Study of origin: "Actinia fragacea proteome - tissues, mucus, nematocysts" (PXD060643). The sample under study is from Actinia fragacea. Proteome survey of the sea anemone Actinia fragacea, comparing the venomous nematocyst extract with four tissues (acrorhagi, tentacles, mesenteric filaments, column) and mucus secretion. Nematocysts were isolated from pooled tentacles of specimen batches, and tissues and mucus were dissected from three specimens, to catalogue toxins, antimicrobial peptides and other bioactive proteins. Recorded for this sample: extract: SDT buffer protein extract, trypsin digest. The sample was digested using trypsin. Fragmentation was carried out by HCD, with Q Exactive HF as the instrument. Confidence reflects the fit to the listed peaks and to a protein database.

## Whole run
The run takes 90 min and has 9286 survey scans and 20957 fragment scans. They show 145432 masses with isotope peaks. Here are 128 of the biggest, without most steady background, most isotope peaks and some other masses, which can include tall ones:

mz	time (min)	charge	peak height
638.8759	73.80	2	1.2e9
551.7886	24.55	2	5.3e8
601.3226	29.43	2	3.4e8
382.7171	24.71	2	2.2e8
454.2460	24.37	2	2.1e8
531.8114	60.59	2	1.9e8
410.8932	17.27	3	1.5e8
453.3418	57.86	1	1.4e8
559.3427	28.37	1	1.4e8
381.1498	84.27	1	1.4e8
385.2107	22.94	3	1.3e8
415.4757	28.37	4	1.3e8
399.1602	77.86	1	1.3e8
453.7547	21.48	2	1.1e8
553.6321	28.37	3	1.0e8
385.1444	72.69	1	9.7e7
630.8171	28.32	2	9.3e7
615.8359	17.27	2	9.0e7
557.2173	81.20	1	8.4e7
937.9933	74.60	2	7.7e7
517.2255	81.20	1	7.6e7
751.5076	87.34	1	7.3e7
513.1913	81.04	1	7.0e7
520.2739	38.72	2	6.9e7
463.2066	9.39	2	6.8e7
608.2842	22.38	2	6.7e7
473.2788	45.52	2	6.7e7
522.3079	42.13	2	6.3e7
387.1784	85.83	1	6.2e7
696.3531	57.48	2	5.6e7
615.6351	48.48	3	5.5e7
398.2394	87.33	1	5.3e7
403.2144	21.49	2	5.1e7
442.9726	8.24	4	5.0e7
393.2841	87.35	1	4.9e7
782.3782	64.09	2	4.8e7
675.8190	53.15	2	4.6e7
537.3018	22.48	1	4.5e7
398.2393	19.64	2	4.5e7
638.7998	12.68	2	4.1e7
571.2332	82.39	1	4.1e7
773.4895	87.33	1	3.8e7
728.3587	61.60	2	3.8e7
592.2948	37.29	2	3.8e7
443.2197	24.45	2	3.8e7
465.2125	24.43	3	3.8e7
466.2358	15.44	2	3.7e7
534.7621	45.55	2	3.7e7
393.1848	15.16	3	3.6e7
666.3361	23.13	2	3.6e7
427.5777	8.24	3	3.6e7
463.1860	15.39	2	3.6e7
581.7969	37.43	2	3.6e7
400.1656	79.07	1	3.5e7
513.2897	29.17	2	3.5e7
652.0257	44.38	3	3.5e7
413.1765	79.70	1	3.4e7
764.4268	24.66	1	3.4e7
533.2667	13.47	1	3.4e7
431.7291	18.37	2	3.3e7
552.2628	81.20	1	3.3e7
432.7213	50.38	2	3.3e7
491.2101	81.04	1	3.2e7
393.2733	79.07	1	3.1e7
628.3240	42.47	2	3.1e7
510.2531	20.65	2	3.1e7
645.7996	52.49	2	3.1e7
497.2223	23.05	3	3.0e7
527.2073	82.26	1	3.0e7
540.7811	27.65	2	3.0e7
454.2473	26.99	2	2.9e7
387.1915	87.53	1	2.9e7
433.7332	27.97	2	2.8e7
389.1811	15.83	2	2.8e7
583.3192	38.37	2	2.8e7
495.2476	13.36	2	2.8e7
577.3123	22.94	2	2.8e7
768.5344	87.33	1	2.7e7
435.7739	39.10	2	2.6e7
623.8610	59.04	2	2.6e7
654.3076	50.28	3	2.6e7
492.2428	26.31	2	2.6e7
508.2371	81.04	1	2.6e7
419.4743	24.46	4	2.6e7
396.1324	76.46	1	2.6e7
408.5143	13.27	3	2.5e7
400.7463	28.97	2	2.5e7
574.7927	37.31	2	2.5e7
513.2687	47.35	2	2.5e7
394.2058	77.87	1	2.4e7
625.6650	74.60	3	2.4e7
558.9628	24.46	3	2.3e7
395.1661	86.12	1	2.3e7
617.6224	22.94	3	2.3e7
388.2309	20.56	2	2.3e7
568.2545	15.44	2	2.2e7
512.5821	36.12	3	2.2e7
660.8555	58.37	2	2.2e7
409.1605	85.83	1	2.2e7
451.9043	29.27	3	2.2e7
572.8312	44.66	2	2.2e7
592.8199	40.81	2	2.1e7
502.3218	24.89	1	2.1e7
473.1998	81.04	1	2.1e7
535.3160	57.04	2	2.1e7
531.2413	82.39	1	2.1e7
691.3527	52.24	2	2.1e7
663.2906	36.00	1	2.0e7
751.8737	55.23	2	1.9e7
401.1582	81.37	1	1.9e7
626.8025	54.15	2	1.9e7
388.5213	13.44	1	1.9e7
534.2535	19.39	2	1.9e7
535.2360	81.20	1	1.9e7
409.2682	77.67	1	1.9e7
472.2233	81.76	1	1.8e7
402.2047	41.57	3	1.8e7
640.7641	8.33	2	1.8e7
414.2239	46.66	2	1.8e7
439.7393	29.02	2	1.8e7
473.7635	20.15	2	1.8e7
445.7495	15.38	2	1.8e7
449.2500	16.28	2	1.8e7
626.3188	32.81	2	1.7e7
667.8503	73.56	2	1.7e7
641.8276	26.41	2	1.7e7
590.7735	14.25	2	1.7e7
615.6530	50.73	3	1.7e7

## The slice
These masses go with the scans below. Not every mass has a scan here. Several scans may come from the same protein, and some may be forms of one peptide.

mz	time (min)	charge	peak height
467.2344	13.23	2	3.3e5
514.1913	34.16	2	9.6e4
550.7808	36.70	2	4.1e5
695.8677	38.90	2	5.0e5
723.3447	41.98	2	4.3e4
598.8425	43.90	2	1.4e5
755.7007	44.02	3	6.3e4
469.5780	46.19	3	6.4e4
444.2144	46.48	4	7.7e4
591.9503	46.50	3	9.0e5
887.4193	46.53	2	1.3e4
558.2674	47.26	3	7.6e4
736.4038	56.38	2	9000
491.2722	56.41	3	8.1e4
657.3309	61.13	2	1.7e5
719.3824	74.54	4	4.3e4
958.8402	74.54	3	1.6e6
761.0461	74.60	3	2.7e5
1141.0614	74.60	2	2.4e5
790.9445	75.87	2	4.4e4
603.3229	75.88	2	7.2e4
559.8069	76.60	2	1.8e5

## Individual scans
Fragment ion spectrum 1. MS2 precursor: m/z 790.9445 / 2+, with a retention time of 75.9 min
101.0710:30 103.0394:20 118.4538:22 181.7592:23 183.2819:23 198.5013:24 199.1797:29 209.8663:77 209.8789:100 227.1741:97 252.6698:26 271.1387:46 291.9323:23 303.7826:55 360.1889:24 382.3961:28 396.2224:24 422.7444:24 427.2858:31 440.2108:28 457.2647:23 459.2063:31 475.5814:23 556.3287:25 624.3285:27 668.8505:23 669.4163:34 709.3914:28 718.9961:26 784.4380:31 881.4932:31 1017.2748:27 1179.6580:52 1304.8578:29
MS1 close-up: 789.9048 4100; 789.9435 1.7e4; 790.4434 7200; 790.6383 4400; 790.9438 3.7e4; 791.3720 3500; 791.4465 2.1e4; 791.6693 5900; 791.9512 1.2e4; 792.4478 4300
Proposed peptides:
* ILVTEIDPINALQAA (near certain, 99%)
Matched peaks:
101.0710 30 immonium Q
103.0394 20 none
118.4538 22 none
181.7592 23 none
183.2819 23 none
198.5013 24 none
199.1797 29 a(2)+
209.8663 77 none
209.8789 100 none
227.1741 97 b(2)+
252.6698 26 none
271.1387 46 y(3)-H2O+
291.9323 23 none
303.7826 55 none
360.1889 24 none
382.3961 28 none
396.2224 24 int(PINA)
422.7444 24 none
427.2858 31 b(4)+
440.2108 28 int(DPIN)
457.2647 23 none
459.2063 31 int(TEID)
475.5814 23 none
556.3287 25 b(5)+
624.3285 27 none
668.8505 23 none
669.4163 34 b(6)+
709.3914 28 none
718.9961 26 none
784.4380 31 b(7)+
881.4932 31 b(8)+
1017.2748 27 none
1179.6580 52 b(11)+
1304.8578 29 none

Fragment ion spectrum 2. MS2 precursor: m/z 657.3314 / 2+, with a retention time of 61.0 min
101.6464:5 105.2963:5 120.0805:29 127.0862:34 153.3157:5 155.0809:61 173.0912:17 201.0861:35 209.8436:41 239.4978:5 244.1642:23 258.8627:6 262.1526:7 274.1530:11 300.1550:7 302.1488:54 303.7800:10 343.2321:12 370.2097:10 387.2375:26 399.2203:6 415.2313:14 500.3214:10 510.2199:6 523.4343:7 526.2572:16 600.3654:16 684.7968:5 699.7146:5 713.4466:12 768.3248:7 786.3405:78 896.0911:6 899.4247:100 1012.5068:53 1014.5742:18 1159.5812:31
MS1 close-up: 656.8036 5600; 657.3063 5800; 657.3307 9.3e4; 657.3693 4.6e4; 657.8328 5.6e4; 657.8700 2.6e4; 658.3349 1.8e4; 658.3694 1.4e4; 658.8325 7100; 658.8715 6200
Proposed peptides:
* GPFLLEMSTYR (near certain, 99%)
Matched peaks:
101.6464 5 none
105.2963 5 none
120.0805 29 immonium F
127.0862 34 a(2)+
153.3157 5 none
155.0809 61 b(2)+
173.0912 17 none
201.0861 35 none
209.8436 41 none
239.4978 5 none
244.1642 23 none
258.8627 6 none
262.1526 7 none
274.1530 11 a(3)+
300.1550 7 none
302.1488 54 b(3)+
303.7800 10 none
343.2321 12 none
370.2097 10 none
387.2375 26 a(4)+
399.2203 6 none
415.2313 14 b(4)+
500.3214 10 none
510.2199 6 none
523.4343 7 none
526.2572 16 y(4)+
600.3654 16 none
684.7968 5 none
699.7146 5 none
713.4466 12 none
768.3248 7 y(6)-H2O+
786.3405 78 y(6)+
896.0911 6 none
899.4247 100 y(7)+
1012.5068 53 y(8)+
1014.5742 18 none
1159.5812 31 y(9)+

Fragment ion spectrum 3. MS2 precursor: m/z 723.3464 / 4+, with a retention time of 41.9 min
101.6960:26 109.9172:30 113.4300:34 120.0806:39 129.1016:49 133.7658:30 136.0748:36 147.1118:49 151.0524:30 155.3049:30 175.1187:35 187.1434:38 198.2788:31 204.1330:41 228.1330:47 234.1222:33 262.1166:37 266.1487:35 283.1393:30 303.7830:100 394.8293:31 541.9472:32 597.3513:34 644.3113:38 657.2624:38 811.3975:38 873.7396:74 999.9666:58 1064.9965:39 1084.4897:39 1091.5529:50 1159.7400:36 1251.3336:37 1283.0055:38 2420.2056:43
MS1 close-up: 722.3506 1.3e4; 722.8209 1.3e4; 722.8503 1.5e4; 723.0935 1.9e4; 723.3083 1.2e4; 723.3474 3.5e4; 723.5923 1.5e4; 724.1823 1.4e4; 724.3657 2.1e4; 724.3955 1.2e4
Proposed peptides: unknown

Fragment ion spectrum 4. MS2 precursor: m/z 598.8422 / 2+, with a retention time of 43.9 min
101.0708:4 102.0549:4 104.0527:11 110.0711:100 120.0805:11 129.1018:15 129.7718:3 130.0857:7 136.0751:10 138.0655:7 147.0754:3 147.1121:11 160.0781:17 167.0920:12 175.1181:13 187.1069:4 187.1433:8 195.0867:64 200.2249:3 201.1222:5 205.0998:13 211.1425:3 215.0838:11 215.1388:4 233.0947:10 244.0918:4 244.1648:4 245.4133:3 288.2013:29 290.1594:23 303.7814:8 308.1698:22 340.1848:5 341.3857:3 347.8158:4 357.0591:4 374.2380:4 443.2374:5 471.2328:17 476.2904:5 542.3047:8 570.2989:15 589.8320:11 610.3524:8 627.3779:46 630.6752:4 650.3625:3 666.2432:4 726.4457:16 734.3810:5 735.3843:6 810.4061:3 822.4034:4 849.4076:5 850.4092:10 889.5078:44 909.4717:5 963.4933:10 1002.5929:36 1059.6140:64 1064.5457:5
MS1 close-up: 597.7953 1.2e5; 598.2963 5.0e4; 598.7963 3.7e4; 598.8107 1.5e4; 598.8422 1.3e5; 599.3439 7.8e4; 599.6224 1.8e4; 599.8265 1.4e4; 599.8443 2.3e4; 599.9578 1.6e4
Proposed peptides:
* HGLYVPLEIR (near certain, 99%)
Matched peaks:
101.0708 4 none
102.0549 4 immonium E
104.0527 11 none
110.0711 100 immonium H
120.0805 11 none
129.1018 15 none
129.7718 3 none
130.0857 7 none
136.0751 10 immonium Y
138.0655 7 none
147.0754 3 none
147.1121 11 none
160.0781 17 none
167.0920 12 a(2)+
175.1181 13 y(1)+
187.1069 4 none
187.1433 8 none
195.0867 64 b(2)+
200.2249 3 none
201.1222 5 none
205.0998 13 none
211.1425 3 int(PL)
215.0838 11 none
215.1388 4 none
233.0947 10 none
244.0918 4 none
244.1648 4 none
245.4133 3 none
288.2013 29 y(2)+
290.1594 23 b(3)-H2O+
303.7814 8 none
308.1698 22 b(3)+
340.1848 5 int(PLE)
341.3857 3 none
347.8158 4 none
357.0591 4 none
374.2380 4 none
443.2374 5 a(4)+
471.2328 17 b(4)+
476.2904 5 none
542.3047 8 a(5)+
570.2989 15 b(5)+
589.8320 11 prec-H2O++
610.3524 8 y(5)-NH3+
627.3779 46 y(5)+
630.6752 4 none
650.3625 3 none
666.2432 4 none
726.4457 16 y(6)+
734.3810 5 none
735.3843 6 none
810.4061 3 none
822.4034 4 none
849.4076 5 none
850.4092 10 none
889.5078 44 y(7)+
909.4717 5 b(8)+
963.4933 10 none
1002.5929 36 y(8)+
1059.6140 64 y(9)+
1064.5457 5 none

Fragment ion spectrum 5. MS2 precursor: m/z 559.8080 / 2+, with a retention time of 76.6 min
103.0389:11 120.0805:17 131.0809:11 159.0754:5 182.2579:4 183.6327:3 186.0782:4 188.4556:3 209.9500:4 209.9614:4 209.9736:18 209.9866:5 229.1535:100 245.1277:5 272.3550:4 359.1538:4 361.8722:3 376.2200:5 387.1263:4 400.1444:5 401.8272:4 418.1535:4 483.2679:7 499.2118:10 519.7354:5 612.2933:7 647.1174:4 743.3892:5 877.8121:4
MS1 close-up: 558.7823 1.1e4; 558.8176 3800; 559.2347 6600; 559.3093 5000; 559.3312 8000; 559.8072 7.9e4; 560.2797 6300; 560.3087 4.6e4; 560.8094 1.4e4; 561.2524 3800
Proposed peptides:
* SAGSDVLLFPL (likely, 80%)
Matched peaks:
103.0389 11 none
120.0805 17 immonium F
131.0809 11 a(2)+
159.0754 5 b(2)+
182.2579 4 none
183.6327 3 none
186.0782 4 none
188.4556 3 none
209.9500 4 none
209.9614 4 none
209.9736 18 none
209.9866 5 none
229.1535 100 y(2)+
245.1277 5 int(FP)
272.3550 4 none
359.1538 4 int(GSDV)
361.8722 3 none
376.2200 5 y(3)+
387.1263 4 none
400.1444 5 b(5)-H2O+
401.8272 4 none
418.1535 4 b(5)+
483.2679 7 none
499.2118 10 b(6)-H2O+
519.7354 5 none
612.2933 7 b(7)-H2O+
647.1174 4 none
743.3892 5 b(8)+
877.8121 4 none

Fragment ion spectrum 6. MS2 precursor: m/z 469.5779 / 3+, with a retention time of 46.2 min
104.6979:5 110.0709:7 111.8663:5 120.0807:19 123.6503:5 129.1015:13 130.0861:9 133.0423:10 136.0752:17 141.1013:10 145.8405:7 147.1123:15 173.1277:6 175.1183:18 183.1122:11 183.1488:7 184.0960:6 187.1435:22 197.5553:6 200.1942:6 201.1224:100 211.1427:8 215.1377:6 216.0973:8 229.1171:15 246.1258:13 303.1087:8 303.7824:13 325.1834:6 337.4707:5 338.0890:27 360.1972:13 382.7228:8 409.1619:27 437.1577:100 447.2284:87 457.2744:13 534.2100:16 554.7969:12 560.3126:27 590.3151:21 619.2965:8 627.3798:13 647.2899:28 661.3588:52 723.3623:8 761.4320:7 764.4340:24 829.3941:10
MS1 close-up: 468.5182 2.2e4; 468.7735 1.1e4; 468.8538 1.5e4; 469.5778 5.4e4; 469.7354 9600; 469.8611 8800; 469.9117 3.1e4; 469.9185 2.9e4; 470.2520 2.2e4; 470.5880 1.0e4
Proposed peptides:
* C(pyrocam)HGVPLVTISQGR (likely, 70%)
Matched peaks:
104.6979 5 none
110.0709 7 immonium H
111.8663 5 none
120.0807 19 none
123.6503 5 none
129.1015 13 none
130.0861 9 none
133.0423 10 none
136.0752 17 none
141.1013 10 none
145.8405 7 none
147.1123 15 none
173.1277 6 int(VT-CO)
175.1183 18 y(1)+
183.1122 11 int(VT-H2O)
183.1488 7 int(PL-CO)
184.0960 6 none
187.1435 22 int(TI-CO)
197.5553 6 none
200.1942 6 none
201.1224 100 int(VT)
211.1427 8 int(PL)
215.1377 6 int(TI)
216.0973 8 int(SQ)
229.1171 15 none
246.1258 13 none
303.1087 8 none
303.7824 13 none
325.1834 6 none
337.4707 5 none
338.0890 27 b(3)+
360.1972 13 y(3)+
382.7228 8 none
409.1619 27 a(4)+
437.1577 100 b(4)+
447.2284 87 y(4)+
457.2744 13 none
534.2100 16 b(5)+
554.7969 12 none
560.3126 27 y(5)+
590.3151 21 none
619.2965 8 a(6)+
627.3798 13 none
647.2899 28 b(6)+
661.3588 52 y(6)+
723.3623 8 none
761.4320 7 none
764.4340 24 none
829.3941 10 b(8)-H2O+

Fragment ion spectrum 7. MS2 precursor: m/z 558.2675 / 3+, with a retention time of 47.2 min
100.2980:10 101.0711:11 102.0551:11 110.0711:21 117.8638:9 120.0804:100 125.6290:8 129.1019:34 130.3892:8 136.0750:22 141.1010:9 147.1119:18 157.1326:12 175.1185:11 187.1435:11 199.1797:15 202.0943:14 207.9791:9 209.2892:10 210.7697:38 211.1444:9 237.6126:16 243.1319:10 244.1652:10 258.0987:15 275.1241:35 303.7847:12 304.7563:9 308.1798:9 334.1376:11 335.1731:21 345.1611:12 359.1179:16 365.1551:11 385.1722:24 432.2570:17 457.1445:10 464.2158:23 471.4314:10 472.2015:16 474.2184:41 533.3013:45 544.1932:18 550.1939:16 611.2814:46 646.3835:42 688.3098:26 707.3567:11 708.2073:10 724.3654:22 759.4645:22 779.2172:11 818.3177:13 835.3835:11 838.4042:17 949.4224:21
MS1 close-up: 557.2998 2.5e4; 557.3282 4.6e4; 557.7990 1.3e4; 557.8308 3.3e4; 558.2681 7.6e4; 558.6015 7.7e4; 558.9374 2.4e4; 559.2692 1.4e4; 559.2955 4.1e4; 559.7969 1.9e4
Proposed peptides:
* HHQAVDFNIFEGMK (near certain, 99%)
Matched peaks:
100.2980 10 none
101.0711 11 immonium Q
102.0551 11 immonium E
110.0711 21 immonium H
117.8638 9 none
120.0804 100 immonium F
125.6290 8 none
129.1019 34 y(1)-H2O+
130.3892 8 none
136.0750 22 none
141.1010 9 none
147.1119 18 y(1)+
157.1326 12 none
175.1185 11 none
187.1435 11 none
199.1797 15 none
202.0943 14 b(3)++
207.9791 9 none
209.2892 10 none
210.7697 38 none
211.1444 9 none
237.6126 16 b(4)++
243.1319 10 none
244.1652 10 none
258.0987 15 none
275.1241 35 b(2)+
303.7847 12 none
304.7563 9 none
308.1798 9 none
334.1376 11 int(FEG)
335.1731 21 y(3)+
345.1611 12 none
359.1179 16 none
365.1551 11 none
385.1722 24 b(3)-H2O+
432.2570 17 none
457.1445 10 none
464.2158 23 y(4)+
471.4314 10 none
472.2015 16 none
474.2184 41 b(4)+
533.3013 45 none
544.1932 18 none
550.1939 16 none
611.2814 46 y(5)+
646.3835 42 none
688.3098 26 b(6)+
707.3567 11 none
708.2073 10 none
724.3654 22 y(6)+
759.4645 22 none
779.2172 11 none
818.3177 13 none
835.3835 11 b(7)+
838.4042 17 y(7)+
949.4224 21 b(8)+

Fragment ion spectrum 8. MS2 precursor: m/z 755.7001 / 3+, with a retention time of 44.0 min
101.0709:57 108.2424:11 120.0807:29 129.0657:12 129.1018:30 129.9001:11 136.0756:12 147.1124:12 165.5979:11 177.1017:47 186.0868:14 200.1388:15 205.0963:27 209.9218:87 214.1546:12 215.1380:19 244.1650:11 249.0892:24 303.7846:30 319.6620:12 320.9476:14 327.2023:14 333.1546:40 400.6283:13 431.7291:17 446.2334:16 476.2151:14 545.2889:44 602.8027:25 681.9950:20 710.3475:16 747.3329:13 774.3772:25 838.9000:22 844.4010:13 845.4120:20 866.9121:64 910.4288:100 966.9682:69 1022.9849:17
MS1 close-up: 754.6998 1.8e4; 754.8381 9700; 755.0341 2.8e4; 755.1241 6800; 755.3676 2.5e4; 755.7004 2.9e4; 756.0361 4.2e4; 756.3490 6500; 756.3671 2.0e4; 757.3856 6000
Proposed peptides:
* GFQLSGEQVDDQVPYRPSSR (very likely, 90%)
Matched peaks:
101.0709 57 immonium Q
108.2424 11 none
120.0807 29 immonium F
129.0657 12 none
129.1018 30 none
129.9001 11 none
136.0756 12 immonium Y
147.1124 12 none
165.5979 11 none
177.1017 47 a(2)+
186.0868 14 none
200.1388 15 none
205.0963 27 b(2)+
209.9218 87 none
214.1546 12 none
215.1380 19 none
244.1650 11 none
249.0892 24 none
303.7846 30 none
319.6620 12 none
320.9476 14 none
327.2023 14 none
333.1546 40 b(3)+
400.6283 13 none
431.7291 17 y(7)++
446.2334 16 b(4)+
476.2151 14 none
545.2889 44 y(9)++
602.8027 25 y(10)++
681.9950 20 none
710.3475 16 none
747.3329 13 none
774.3772 25 none
838.9000 22 none
844.4010 13 none
845.4120 20 y(7)-NH3+
866.9121 64 y(15)++
910.4288 100 b(16)++
966.9682 69 y(17)++
1022.9849 17 none

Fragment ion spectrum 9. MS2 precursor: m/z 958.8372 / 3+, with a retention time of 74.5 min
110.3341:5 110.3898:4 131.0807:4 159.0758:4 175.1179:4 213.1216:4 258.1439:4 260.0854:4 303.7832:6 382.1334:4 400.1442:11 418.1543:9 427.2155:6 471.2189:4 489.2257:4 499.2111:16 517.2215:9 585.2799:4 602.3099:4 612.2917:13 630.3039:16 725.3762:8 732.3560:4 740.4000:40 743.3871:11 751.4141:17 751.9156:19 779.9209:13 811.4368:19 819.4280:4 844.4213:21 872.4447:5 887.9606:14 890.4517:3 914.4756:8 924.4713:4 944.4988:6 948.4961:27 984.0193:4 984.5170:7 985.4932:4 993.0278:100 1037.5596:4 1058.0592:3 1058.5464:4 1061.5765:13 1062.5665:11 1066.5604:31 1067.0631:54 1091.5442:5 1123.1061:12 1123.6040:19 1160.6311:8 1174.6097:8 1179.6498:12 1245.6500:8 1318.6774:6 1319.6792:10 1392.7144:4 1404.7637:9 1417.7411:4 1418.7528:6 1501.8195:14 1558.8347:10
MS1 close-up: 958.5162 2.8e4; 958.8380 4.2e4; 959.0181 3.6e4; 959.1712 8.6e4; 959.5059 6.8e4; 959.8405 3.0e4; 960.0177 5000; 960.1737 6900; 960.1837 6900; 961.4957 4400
Proposed peptides:
* SAGSDVLLFPLSEGPPFVIHAPTGPVNR (near certain, 99%)
Matched peaks:
110.3341 5 none
110.3898 4 none
131.0807 4 a(2)+
159.0758 4 b(2)+
175.1179 4 y(1)+
213.1216 4 none
258.1439 4 none
260.0854 4 int(GSD)
303.7832 6 none
382.1334 4 none
400.1442 11 b(5)-H2O+
418.1543 9 b(5)+
427.2155 6 int(PLSE)
471.2189 4 none
489.2257 4 a(6)+
499.2111 16 b(6)-H2O+
517.2215 9 b(6)+
585.2799 4 none
602.3099 4 a(7)+
612.2917 13 b(7)-H2O+
630.3039 16 b(7)+
725.3762 8 b(8)-H2O+
732.3560 4 none
740.4000 40 y(7)+
743.3871 11 b(8)+
751.4141 17 y(14)++
751.9156 19 y(14)++ M+1
779.9209 13 y(15)++
811.4368 19 y(8)+
819.4280 4 none
844.4213 21 none
872.4447 5 b(9)-H2O+
887.9606 14 y(17)++
890.4517 3 b(9)+
914.4756 8 none
924.4713 4 none
944.4988 6 y(18)++
948.4961 27 y(9)+
984.0193 4 y(19)-H2O++
984.5170 7 y(19)-NH3++
985.4932 4 none
993.0278 100 y(19)++
1037.5596 4 none
1058.0592 3 none
1058.5464 4 none
1061.5765 13 y(10)+
1062.5665 11 none
1066.5604 31 y(20)++
1067.0631 54 y(20)++ M+1
1091.5442 5 none
1123.1061 12 y(21)++
1123.6040 19 y(21)++ M+1
1160.6311 8 none
1174.6097 8 none
1179.6498 12 y(22)++
1245.6500 8 none
1318.6774 6 none
1319.6792 10 none
1392.7144 4 none
1404.7637 9 y(13)+
1417.7411 4 none
1418.7528 6 none
1501.8195 14 y(14)+
1558.8347 10 y(15)+

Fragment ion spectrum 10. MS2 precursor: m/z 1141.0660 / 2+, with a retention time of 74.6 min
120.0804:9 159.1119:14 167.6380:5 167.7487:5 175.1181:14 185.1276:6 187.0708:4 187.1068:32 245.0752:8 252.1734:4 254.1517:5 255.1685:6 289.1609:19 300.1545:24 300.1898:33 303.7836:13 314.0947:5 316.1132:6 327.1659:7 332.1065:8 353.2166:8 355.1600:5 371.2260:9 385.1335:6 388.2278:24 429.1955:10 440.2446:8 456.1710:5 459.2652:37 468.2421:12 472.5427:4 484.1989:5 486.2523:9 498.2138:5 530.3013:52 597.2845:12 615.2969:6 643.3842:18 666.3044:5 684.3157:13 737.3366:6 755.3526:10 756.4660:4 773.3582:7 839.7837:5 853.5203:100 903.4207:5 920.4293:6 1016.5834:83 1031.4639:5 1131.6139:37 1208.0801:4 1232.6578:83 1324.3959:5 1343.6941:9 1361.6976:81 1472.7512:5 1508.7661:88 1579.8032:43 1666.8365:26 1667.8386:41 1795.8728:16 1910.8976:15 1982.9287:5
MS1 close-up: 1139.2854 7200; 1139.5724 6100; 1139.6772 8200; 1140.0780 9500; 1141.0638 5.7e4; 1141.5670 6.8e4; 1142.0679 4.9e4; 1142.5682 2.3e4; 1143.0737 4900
Proposed peptides:
* SVLADESAFETDYPLLAAVNR (near certain, 99%)
Matched peaks:
120.0804 9 immonium F
159.1119 14 a(2)+
167.6380 5 none
167.7487 5 none
175.1181 14 y(1)+
185.1276 6 int(LA)
187.0708 4 int(AD)
187.1068 32 b(2)+
245.0752 8 int(DE)
252.1734 4 none
254.1517 5 none
255.1685 6 none
289.1609 19 y(2)+
300.1545 24 int(LAD)
300.1898 33 b(3)+
303.7836 13 none
314.0947 5 int(DES-H2O)
316.1132 6 int(ADE)
327.1659 7 none
332.1065 8 int(DES)
353.2166 8 b(4)-H2O+
355.1600 5 none
371.2260 9 b(4)+
385.1335 6 none
388.2278 24 y(3)+
429.1955 10 int(LADE)
440.2446 8 none
456.1710 5 none
459.2652 37 y(4)+
468.2421 12 b(5)-H2O+
472.5427 4 none
484.1989 5 none
486.2523 9 b(5)+
498.2138 5 none
530.3013 52 y(5)+
597.2845 12 b(6)-H2O+
615.2969 6 b(6)+
643.3842 18 y(6)+
666.3044 5 none
684.3157 13 b(7)-H2O+
737.3366 6 none
755.3526 10 b(8)-H2O+
756.4660 4 y(7)+
773.3582 7 b(8)+
839.7837 5 none
853.5203 100 y(8)+
903.4207 5 none
920.4293 6 b(9)+
1016.5834 83 y(9)+
1031.4639 5 b(10)-H2O+
1131.6139 37 y(10)+
1208.0801 4 none
1232.6578 83 y(11)+
1324.3959 5 none
1343.6941 9 y(12)-H2O+
1361.6976 81 y(12)+
1472.7512 5 none
1508.7661 88 y(13)+
1579.8032 43 y(14)+
1666.8365 26 y(15)+
1667.8386 41 y(15)+ M+1
1795.8728 16 y(16)+
1910.8976 15 y(17)+
1982.9287 5 none

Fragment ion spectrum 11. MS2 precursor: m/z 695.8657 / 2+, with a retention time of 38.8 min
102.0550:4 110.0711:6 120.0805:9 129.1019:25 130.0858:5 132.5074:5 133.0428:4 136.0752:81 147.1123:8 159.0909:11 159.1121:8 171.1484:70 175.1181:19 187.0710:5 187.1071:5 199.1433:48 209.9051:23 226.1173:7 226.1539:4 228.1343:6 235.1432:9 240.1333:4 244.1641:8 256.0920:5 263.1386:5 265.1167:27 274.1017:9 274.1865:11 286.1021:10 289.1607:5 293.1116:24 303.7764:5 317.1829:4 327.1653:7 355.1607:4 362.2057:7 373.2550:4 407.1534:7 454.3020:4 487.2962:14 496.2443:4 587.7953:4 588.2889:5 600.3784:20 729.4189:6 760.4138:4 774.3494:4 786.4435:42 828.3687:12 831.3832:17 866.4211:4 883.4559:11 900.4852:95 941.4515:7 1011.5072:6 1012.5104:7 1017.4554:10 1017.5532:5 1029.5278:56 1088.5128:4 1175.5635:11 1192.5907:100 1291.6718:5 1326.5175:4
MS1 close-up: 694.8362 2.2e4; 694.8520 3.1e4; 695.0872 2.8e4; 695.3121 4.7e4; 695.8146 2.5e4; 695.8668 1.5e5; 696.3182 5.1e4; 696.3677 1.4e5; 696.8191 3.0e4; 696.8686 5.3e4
Proposed peptides:
* VVYENGELNVVR (near certain, 99%)
Matched peaks:
102.0550 4 immonium E
110.0711 6 none
120.0805 9 none
129.1019 25 none
130.0858 5 none
132.5074 5 none
133.0428 4 none
136.0752 81 immonium Y
147.1123 8 none
159.0909 11 none
159.1121 8 none
171.1484 70 a(2)+
175.1181 19 y(1)+
187.0710 5 int(GE)
187.1071 5 none
199.1433 48 b(2)+
209.9051 23 none
226.1173 7 none
226.1539 4 none
228.1343 6 int(LN)
235.1432 9 int(VY-CO)
240.1333 4 none
244.1641 8 none
256.0920 5 none
263.1386 5 int(VY)
265.1167 27 int(YE-CO)
274.1017 9 none
274.1865 11 y(2)+
286.1021 10 none
289.1607 5 none
293.1116 24 int(YE)
303.7764 5 none
317.1829 4 none
327.1653 7 none
355.1607 4 none
362.2057 7 b(3)+
373.2550 4 y(3)+
407.1534 7 int(YEN)
454.3020 4 none
487.2962 14 y(4)+
496.2443 4 none
587.7953 4 y(10)-H2O++
588.2889 5 y(10)-NH3++
600.3784 20 y(5)+
729.4189 6 y(6)+
760.4138 4 none
774.3494 4 none
786.4435 42 y(7)+
828.3687 12 none
831.3832 17 none
866.4211 4 none
883.4559 11 y(8)-NH3+
900.4852 95 y(8)+
941.4515 7 none
1011.5072 6 none
1012.5104 7 y(9)-NH3+
1017.4554 10 none
1017.5532 5 none
1029.5278 56 y(9)+
1088.5128 4 none
1175.5635 11 y(10)-NH3+
1192.5907 100 y(10)+
1291.6718 5 none
1326.5175 4 none

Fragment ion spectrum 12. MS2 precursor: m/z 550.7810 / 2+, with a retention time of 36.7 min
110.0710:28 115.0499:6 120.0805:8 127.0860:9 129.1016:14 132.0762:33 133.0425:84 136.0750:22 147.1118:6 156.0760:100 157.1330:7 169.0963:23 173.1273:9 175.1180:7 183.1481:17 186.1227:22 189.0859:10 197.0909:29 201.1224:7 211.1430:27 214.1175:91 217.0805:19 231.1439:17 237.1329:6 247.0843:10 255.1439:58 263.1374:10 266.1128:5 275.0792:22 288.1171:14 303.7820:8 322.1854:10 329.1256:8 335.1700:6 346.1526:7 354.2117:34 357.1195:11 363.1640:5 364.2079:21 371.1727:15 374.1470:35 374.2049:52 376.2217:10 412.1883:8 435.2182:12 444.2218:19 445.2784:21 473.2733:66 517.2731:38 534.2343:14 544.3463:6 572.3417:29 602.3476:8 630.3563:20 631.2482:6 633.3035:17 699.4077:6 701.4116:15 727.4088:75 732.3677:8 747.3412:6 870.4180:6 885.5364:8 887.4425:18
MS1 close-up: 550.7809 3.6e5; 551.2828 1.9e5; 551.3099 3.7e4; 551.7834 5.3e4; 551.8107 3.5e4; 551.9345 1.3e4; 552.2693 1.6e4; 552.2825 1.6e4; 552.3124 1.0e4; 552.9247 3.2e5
Proposed peptides:
* VNC(cam)PLYVVH (near certain, 99%)
Matched peaks:
110.0710 28 immonium H
115.0499 6 none
120.0805 8 none
127.0860 9 none
129.1016 14 none
132.0762 33 none
133.0425 84 immonium C(cam)
136.0750 22 immonium Y
147.1118 6 none
156.0760 100 y(1)+
157.1330 7 none
169.0963 23 none
173.1273 9 none
175.1180 7 none
183.1481 17 int(PL-CO)
186.1227 22 a(2)+
189.0859 10 none
197.0909 29 b(2)-NH3+
201.1224 7 none
211.1430 27 int(PL)
214.1175 91 b(2)+
217.0805 19 none
231.1439 17 none
237.1329 6 y(2)-H2O+
247.0843 10 int(NC(cam)-CO)
255.1439 58 y(2)+
263.1374 10 int(YV)
266.1128 5 none
275.0792 22 int(NC(cam))
288.1171 14 none
303.7820 8 none
322.1854 10 none
329.1256 8 none
335.1700 6 none
346.1526 7 a(3)+
354.2117 34 y(3)+
357.1195 11 b(3)-NH3+
363.1640 5 none
364.2079 21 y(6)++
371.1727 15 int(C(cam)PL)
374.1470 35 b(3)+
374.2049 52 int(PLY)
376.2217 10 int(LYV)
412.1883 8 none
435.2182 12 none
444.2218 19 y(7)++
445.2784 21 none
473.2733 66 int(PLYV)
517.2731 38 y(4)+
534.2343 14 int(C(cam)PLY)
544.3463 6 none
572.3417 29 int(PLYVV)
602.3476 8 none
630.3563 20 y(5)+
631.2482 6 none
633.3035 17 none
699.4077 6 none
701.4116 15 none
727.4088 75 y(6)+
732.3677 8 none
747.3412 6 b(6)+
870.4180 6 none
885.5364 8 none
887.4425 18 y(7)+

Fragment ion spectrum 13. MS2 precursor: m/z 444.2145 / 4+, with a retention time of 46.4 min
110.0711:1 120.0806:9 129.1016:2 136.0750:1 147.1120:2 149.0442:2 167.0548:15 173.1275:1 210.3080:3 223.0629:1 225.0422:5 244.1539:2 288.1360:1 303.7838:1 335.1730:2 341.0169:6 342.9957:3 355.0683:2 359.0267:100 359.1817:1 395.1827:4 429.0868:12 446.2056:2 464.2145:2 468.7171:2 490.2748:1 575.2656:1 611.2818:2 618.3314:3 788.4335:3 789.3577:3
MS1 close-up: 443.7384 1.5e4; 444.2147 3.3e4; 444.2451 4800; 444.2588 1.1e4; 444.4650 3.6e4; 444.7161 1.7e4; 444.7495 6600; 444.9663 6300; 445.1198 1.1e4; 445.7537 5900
Against scan 7, the neutral mass is about 101.05 Da heavier. Recurring here: scan 7's y(1)+, y(3)+, y(4)+ and y(5)+. Shifted by that mass, divided by the ion's charge: scan 7's b(4)+ to 575.2656 (b(5)+ here), b(4)++ to 288.1360 (b(5)++ here), b(6)+ to 789.3577 (b(7)+ here).
Proposed peptides:
* THHQAVDFNIFEGMK (near certain, 99%)
Matched peaks:
110.0711 1 immonium H
120.0806 9 immonium F
129.1016 2 y(1)-H2O+
136.0750 1 none
147.1120 2 y(1)+
149.0442 2 none
167.0548 15 none
173.1275 1 none
210.3080 3 none
223.0629 1 none
225.0422 5 none
244.1539 2 none
288.1360 1 b(5)++
303.7838 1 none
335.1730 2 y(3)+
341.0169 6 none
342.9957 3 none
355.0683 2 none
359.0267 100 none
359.1817 1 none
395.1827 4 b(7)++
429.0868 12 none
446.2056 2 y(4)-H2O+
464.2145 2 y(4)+
468.7171 2 b(8)++
490.2748 1 none
575.2656 1 b(5)+
611.2818 2 y(5)+
618.3314 3 none
788.4335 3 none
789.3577 3 b(7)+

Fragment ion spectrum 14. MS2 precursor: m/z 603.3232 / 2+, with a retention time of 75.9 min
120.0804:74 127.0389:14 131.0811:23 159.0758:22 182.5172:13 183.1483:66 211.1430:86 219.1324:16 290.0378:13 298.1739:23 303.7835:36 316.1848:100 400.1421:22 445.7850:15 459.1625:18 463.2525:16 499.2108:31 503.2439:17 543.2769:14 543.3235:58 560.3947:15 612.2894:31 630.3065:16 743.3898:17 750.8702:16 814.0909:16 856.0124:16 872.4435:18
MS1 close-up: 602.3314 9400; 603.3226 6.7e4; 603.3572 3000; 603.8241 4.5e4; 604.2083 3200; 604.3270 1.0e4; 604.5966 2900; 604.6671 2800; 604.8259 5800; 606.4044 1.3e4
Compared with scan 9, this peptide measures about 1668.86 Da lighter. Recurring here: that scan's b(2)+, b(7)+ and b(8)+.
Proposed peptides:
* SAGSDVLLFPLS (very likely, 90%)
Matched peaks:
120.0804 74 immonium F
127.0389 14 none
131.0811 23 a(2)+
159.0758 22 b(2)+
182.5172 13 none
183.1483 66 int(PL-CO)
211.1430 86 int(PL)
219.1324 16 y(2)+
290.0378 13 none
298.1739 23 y(3)-H2O+
303.7835 36 none
316.1848 100 y(3)+
400.1421 22 b(5)-H2O+
445.7850 15 none
459.1625 18 none
463.2525 16 y(4)+
499.2108 31 b(6)-H2O+
503.2439 17 none
543.2769 14 none
543.3235 58 none
560.3947 15 none
612.2894 31 b(7)-H2O+
630.3065 16 b(7)+
743.3898 17 b(8)+
750.8702 16 none
814.0909 16 none
856.0124 16 none
872.4435 18 b(9)-H2O+

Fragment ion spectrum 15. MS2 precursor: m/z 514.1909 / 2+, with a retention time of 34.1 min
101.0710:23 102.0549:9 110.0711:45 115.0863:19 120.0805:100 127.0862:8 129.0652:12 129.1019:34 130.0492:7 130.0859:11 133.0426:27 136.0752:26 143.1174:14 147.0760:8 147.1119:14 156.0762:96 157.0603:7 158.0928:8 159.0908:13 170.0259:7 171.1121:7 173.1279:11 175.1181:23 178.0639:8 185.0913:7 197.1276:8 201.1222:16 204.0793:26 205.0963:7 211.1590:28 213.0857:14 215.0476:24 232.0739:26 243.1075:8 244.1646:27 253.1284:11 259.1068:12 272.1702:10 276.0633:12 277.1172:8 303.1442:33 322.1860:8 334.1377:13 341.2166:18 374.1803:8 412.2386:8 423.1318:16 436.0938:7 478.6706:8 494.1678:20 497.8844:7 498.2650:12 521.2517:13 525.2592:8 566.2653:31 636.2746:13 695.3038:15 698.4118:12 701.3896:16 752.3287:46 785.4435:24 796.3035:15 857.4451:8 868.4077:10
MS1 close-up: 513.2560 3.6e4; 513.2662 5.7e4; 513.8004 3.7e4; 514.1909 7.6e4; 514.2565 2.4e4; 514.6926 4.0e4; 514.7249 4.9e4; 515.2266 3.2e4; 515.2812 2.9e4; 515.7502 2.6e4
Proposed peptides:
* AC(cam)C(cam)DFAFH (near certain, 99%)
Matched peaks:
101.0710 23 none
102.0549 9 none
110.0711 45 immonium H
115.0863 19 none
120.0805 100 immonium F
127.0862 8 none
129.0652 12 none
129.1019 34 none
130.0492 7 none
130.0859 11 none
133.0426 27 immonium C(cam)
136.0752 26 none
143.1174 14 none
147.0760 8 none
147.1119 14 none
156.0762 96 y(1)+
157.0603 7 none
158.0928 8 none
159.0908 13 none
170.0259 7 none
171.1121 7 none
173.1279 11 none
175.1181 23 none
178.0639 8 none
185.0913 7 none
197.1276 8 none
201.1222 16 none
204.0793 26 a(2)+
205.0963 7 none
211.1590 28 none
213.0857 14 none
215.0476 24 none
232.0739 26 b(2)+
243.1075 8 none
244.1646 27 none
253.1284 11 none
259.1068 12 none
272.1702 10 none
276.0633 12 none
277.1172 8 none
303.1442 33 y(2)+
322.1860 8 none
334.1377 13 int(DFA)
341.2166 18 none
374.1803 8 y(3)+
412.2386 8 none
423.1318 16 int(C(cam)DF)
436.0938 7 int(C(cam)C(cam)D)
478.6706 8 y(7)++
494.1678 20 int(C(cam)DFA)
497.8844 7 none
498.2650 12 none
521.2517 13 y(4)+
525.2592 8 none
566.2653 31 none
636.2746 13 y(5)+
695.3038 15 none
698.4118 12 none
701.3896 16 none
752.3287 46 none
785.4435 24 none
796.3035 15 y(6)+
857.4451 8 none
868.4077 10 none

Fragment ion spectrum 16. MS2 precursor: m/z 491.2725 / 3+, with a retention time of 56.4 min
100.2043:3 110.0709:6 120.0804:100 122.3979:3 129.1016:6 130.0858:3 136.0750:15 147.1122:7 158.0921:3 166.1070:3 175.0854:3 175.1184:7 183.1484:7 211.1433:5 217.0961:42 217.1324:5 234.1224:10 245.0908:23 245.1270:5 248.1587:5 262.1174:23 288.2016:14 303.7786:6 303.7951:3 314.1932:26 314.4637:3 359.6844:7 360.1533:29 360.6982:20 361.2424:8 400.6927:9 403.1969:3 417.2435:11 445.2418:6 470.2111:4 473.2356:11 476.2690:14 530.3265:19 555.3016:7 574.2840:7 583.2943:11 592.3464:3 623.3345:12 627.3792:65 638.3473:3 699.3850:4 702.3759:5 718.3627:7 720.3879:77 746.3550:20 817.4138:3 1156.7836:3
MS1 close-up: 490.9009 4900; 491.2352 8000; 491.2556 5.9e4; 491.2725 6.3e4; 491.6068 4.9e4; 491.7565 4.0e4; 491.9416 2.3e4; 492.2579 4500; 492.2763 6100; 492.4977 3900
Compared with scan 4, this peptide measures about 275.13 Da heavier. The peaks in common include that scan's y(1)+, y(2)+ and y(5)+. Shifted by that mass: scan 4's b(2)+ to 470.2111 (b(5)+ here), b(3)+ to 583.2943 (b(6)+ here), b(4)+ to 746.3550 (b(7)+ here).
Proposed peptides:
* GAFHGLYVPLEIR (near certain, 99%)
Matched peaks:
100.2043 3 none
110.0709 6 immonium H
120.0804 100 immonium F
122.3979 3 none
129.1016 6 none
130.0858 3 none
136.0750 15 immonium Y
147.1122 7 none
158.0921 3 y(1)-NH3+
166.1070 3 none
175.0854 3 none
175.1184 7 y(1)+
183.1484 7 int(PL-CO)
211.1433 5 int(PL)
217.0961 42 none
217.1324 5 none
234.1224 10 none
245.0908 23 none
245.1270 5 none
248.1587 5 none
262.1174 23 none
288.2016 14 y(2)+
303.7786 6 none
303.7951 3 none
314.1932 26 y(5)++
314.4637 3 none
359.6844 7 none
360.1533 29 none
360.6982 20 none
361.2424 8 none
400.6927 9 none
403.1969 3 none
417.2435 11 y(3)+
445.2418 6 none
470.2111 4 b(5)+
473.2356 11 none
476.2690 14 none
530.3265 19 y(4)+
555.3016 7 a(6)+
574.2840 7 none
583.2943 11 b(6)+
592.3464 3 none
623.3345 12 none
627.3792 65 y(5)+
638.3473 3 none
699.3850 4 y(12)-NH3++
702.3759 5 none
718.3627 7 a(7)+
720.3879 77 none
746.3550 20 b(7)+
817.4138 3 none
1156.7836 3 none

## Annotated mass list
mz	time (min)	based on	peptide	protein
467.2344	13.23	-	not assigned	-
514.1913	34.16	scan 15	AC(cam)C(cam)DFAFH	dihydropyrimidinase (A0A6P8JAU8)
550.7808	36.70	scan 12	VNC(cam)PLYVVH	dihydropyrimidinase (A0A6P8JAU8)
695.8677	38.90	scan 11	VVYENGELNVVR	dihydropyrimidinase (A0A6P8JAU8)
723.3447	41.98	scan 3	not assigned	-
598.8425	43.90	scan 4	HGLYVPLEIR	Aminopeptidase W07G4.4 (A0A6P8IMG4)
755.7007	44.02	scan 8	GFQLSGEQVDDQVPYRPSSR	dihydropyrimidinase (A0A6P8JAU8)
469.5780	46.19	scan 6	C(pyrocam)HGVPLVTISQGR (uncertain)	dihydropyrimidinase (A0A6P8JAU8), if the peptide is right
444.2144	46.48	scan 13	THHQAVDFNIFEGMK	dihydropyrimidinase (A0A6P8JAU8)
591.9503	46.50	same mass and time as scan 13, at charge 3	THHQAVDFNIFEGMK	dihydropyrimidinase (A0A6P8JAU8)
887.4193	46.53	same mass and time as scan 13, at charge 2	THHQAVDFNIFEGMK	dihydropyrimidinase (A0A6P8JAU8)
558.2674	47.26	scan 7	HHQAVDFNIFEGMK	dihydropyrimidinase (A0A6P8JAU8)
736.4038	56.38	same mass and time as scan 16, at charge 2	GAFHGLYVPLEIR	Aminopeptidase W07G4.4 (A0A6P8IMG4)
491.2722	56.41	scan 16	GAFHGLYVPLEIR	Aminopeptidase W07G4.4 (A0A6P8IMG4)
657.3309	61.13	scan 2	GPFLLEMSTYR	Pyruvate dehydrogenase E1 component subunit alpha (A0A6P8HRK4)
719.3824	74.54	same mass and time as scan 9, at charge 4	SAGSDVLLFPLSEGPPFVIHAPTGPVNR	Aminopeptidase W07G4.4 (A0A6P8IMG4)
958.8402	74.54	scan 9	SAGSDVLLFPLSEGPPFVIHAPTGPVNR	Aminopeptidase W07G4.4 (A0A6P8IMG4)
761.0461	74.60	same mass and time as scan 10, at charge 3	SVLADESAFETDYPLLAAVNR	Aminopeptidase W07G4.4 (A0A6P8IMG4)
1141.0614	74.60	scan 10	SVLADESAFETDYPLLAAVNR	Aminopeptidase W07G4.4 (A0A6P8IMG4)
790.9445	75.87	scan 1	ILVTEIDPINALQAA	Adenosylhomocysteinase (A0A6P8I4X0)
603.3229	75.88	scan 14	SAGSDVLLFPLS	Aminopeptidase W07G4.4 (A0A6P8IMG4)
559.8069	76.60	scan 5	SAGSDVLLFPL (uncertain)	Aminopeptidase W07G4.4 (A0A6P8IMG4), if the peptide is right

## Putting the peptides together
- Scans 4, 9, 10, 14 and 16: 5 peptides of Aminopeptidase W07G4.4 (LOC116302420, A0A6P8IMG4, Actinia tenebrosa). These scans cover residues 55-82, 129-141 and 210-230 of its 514 residues. Scan 5 may belong here too.
- Scans 7, 8, 11, 12, 13 and 15: 6 peptides of dihydropyrimidinase (LOC116307765, A0A6P8JAU8, Actinia tenebrosa). These scans cover residues 125-132, 240-248, 418-432, 446-457 and 535-554 of its 568 residues. Scan 6 may belong here too.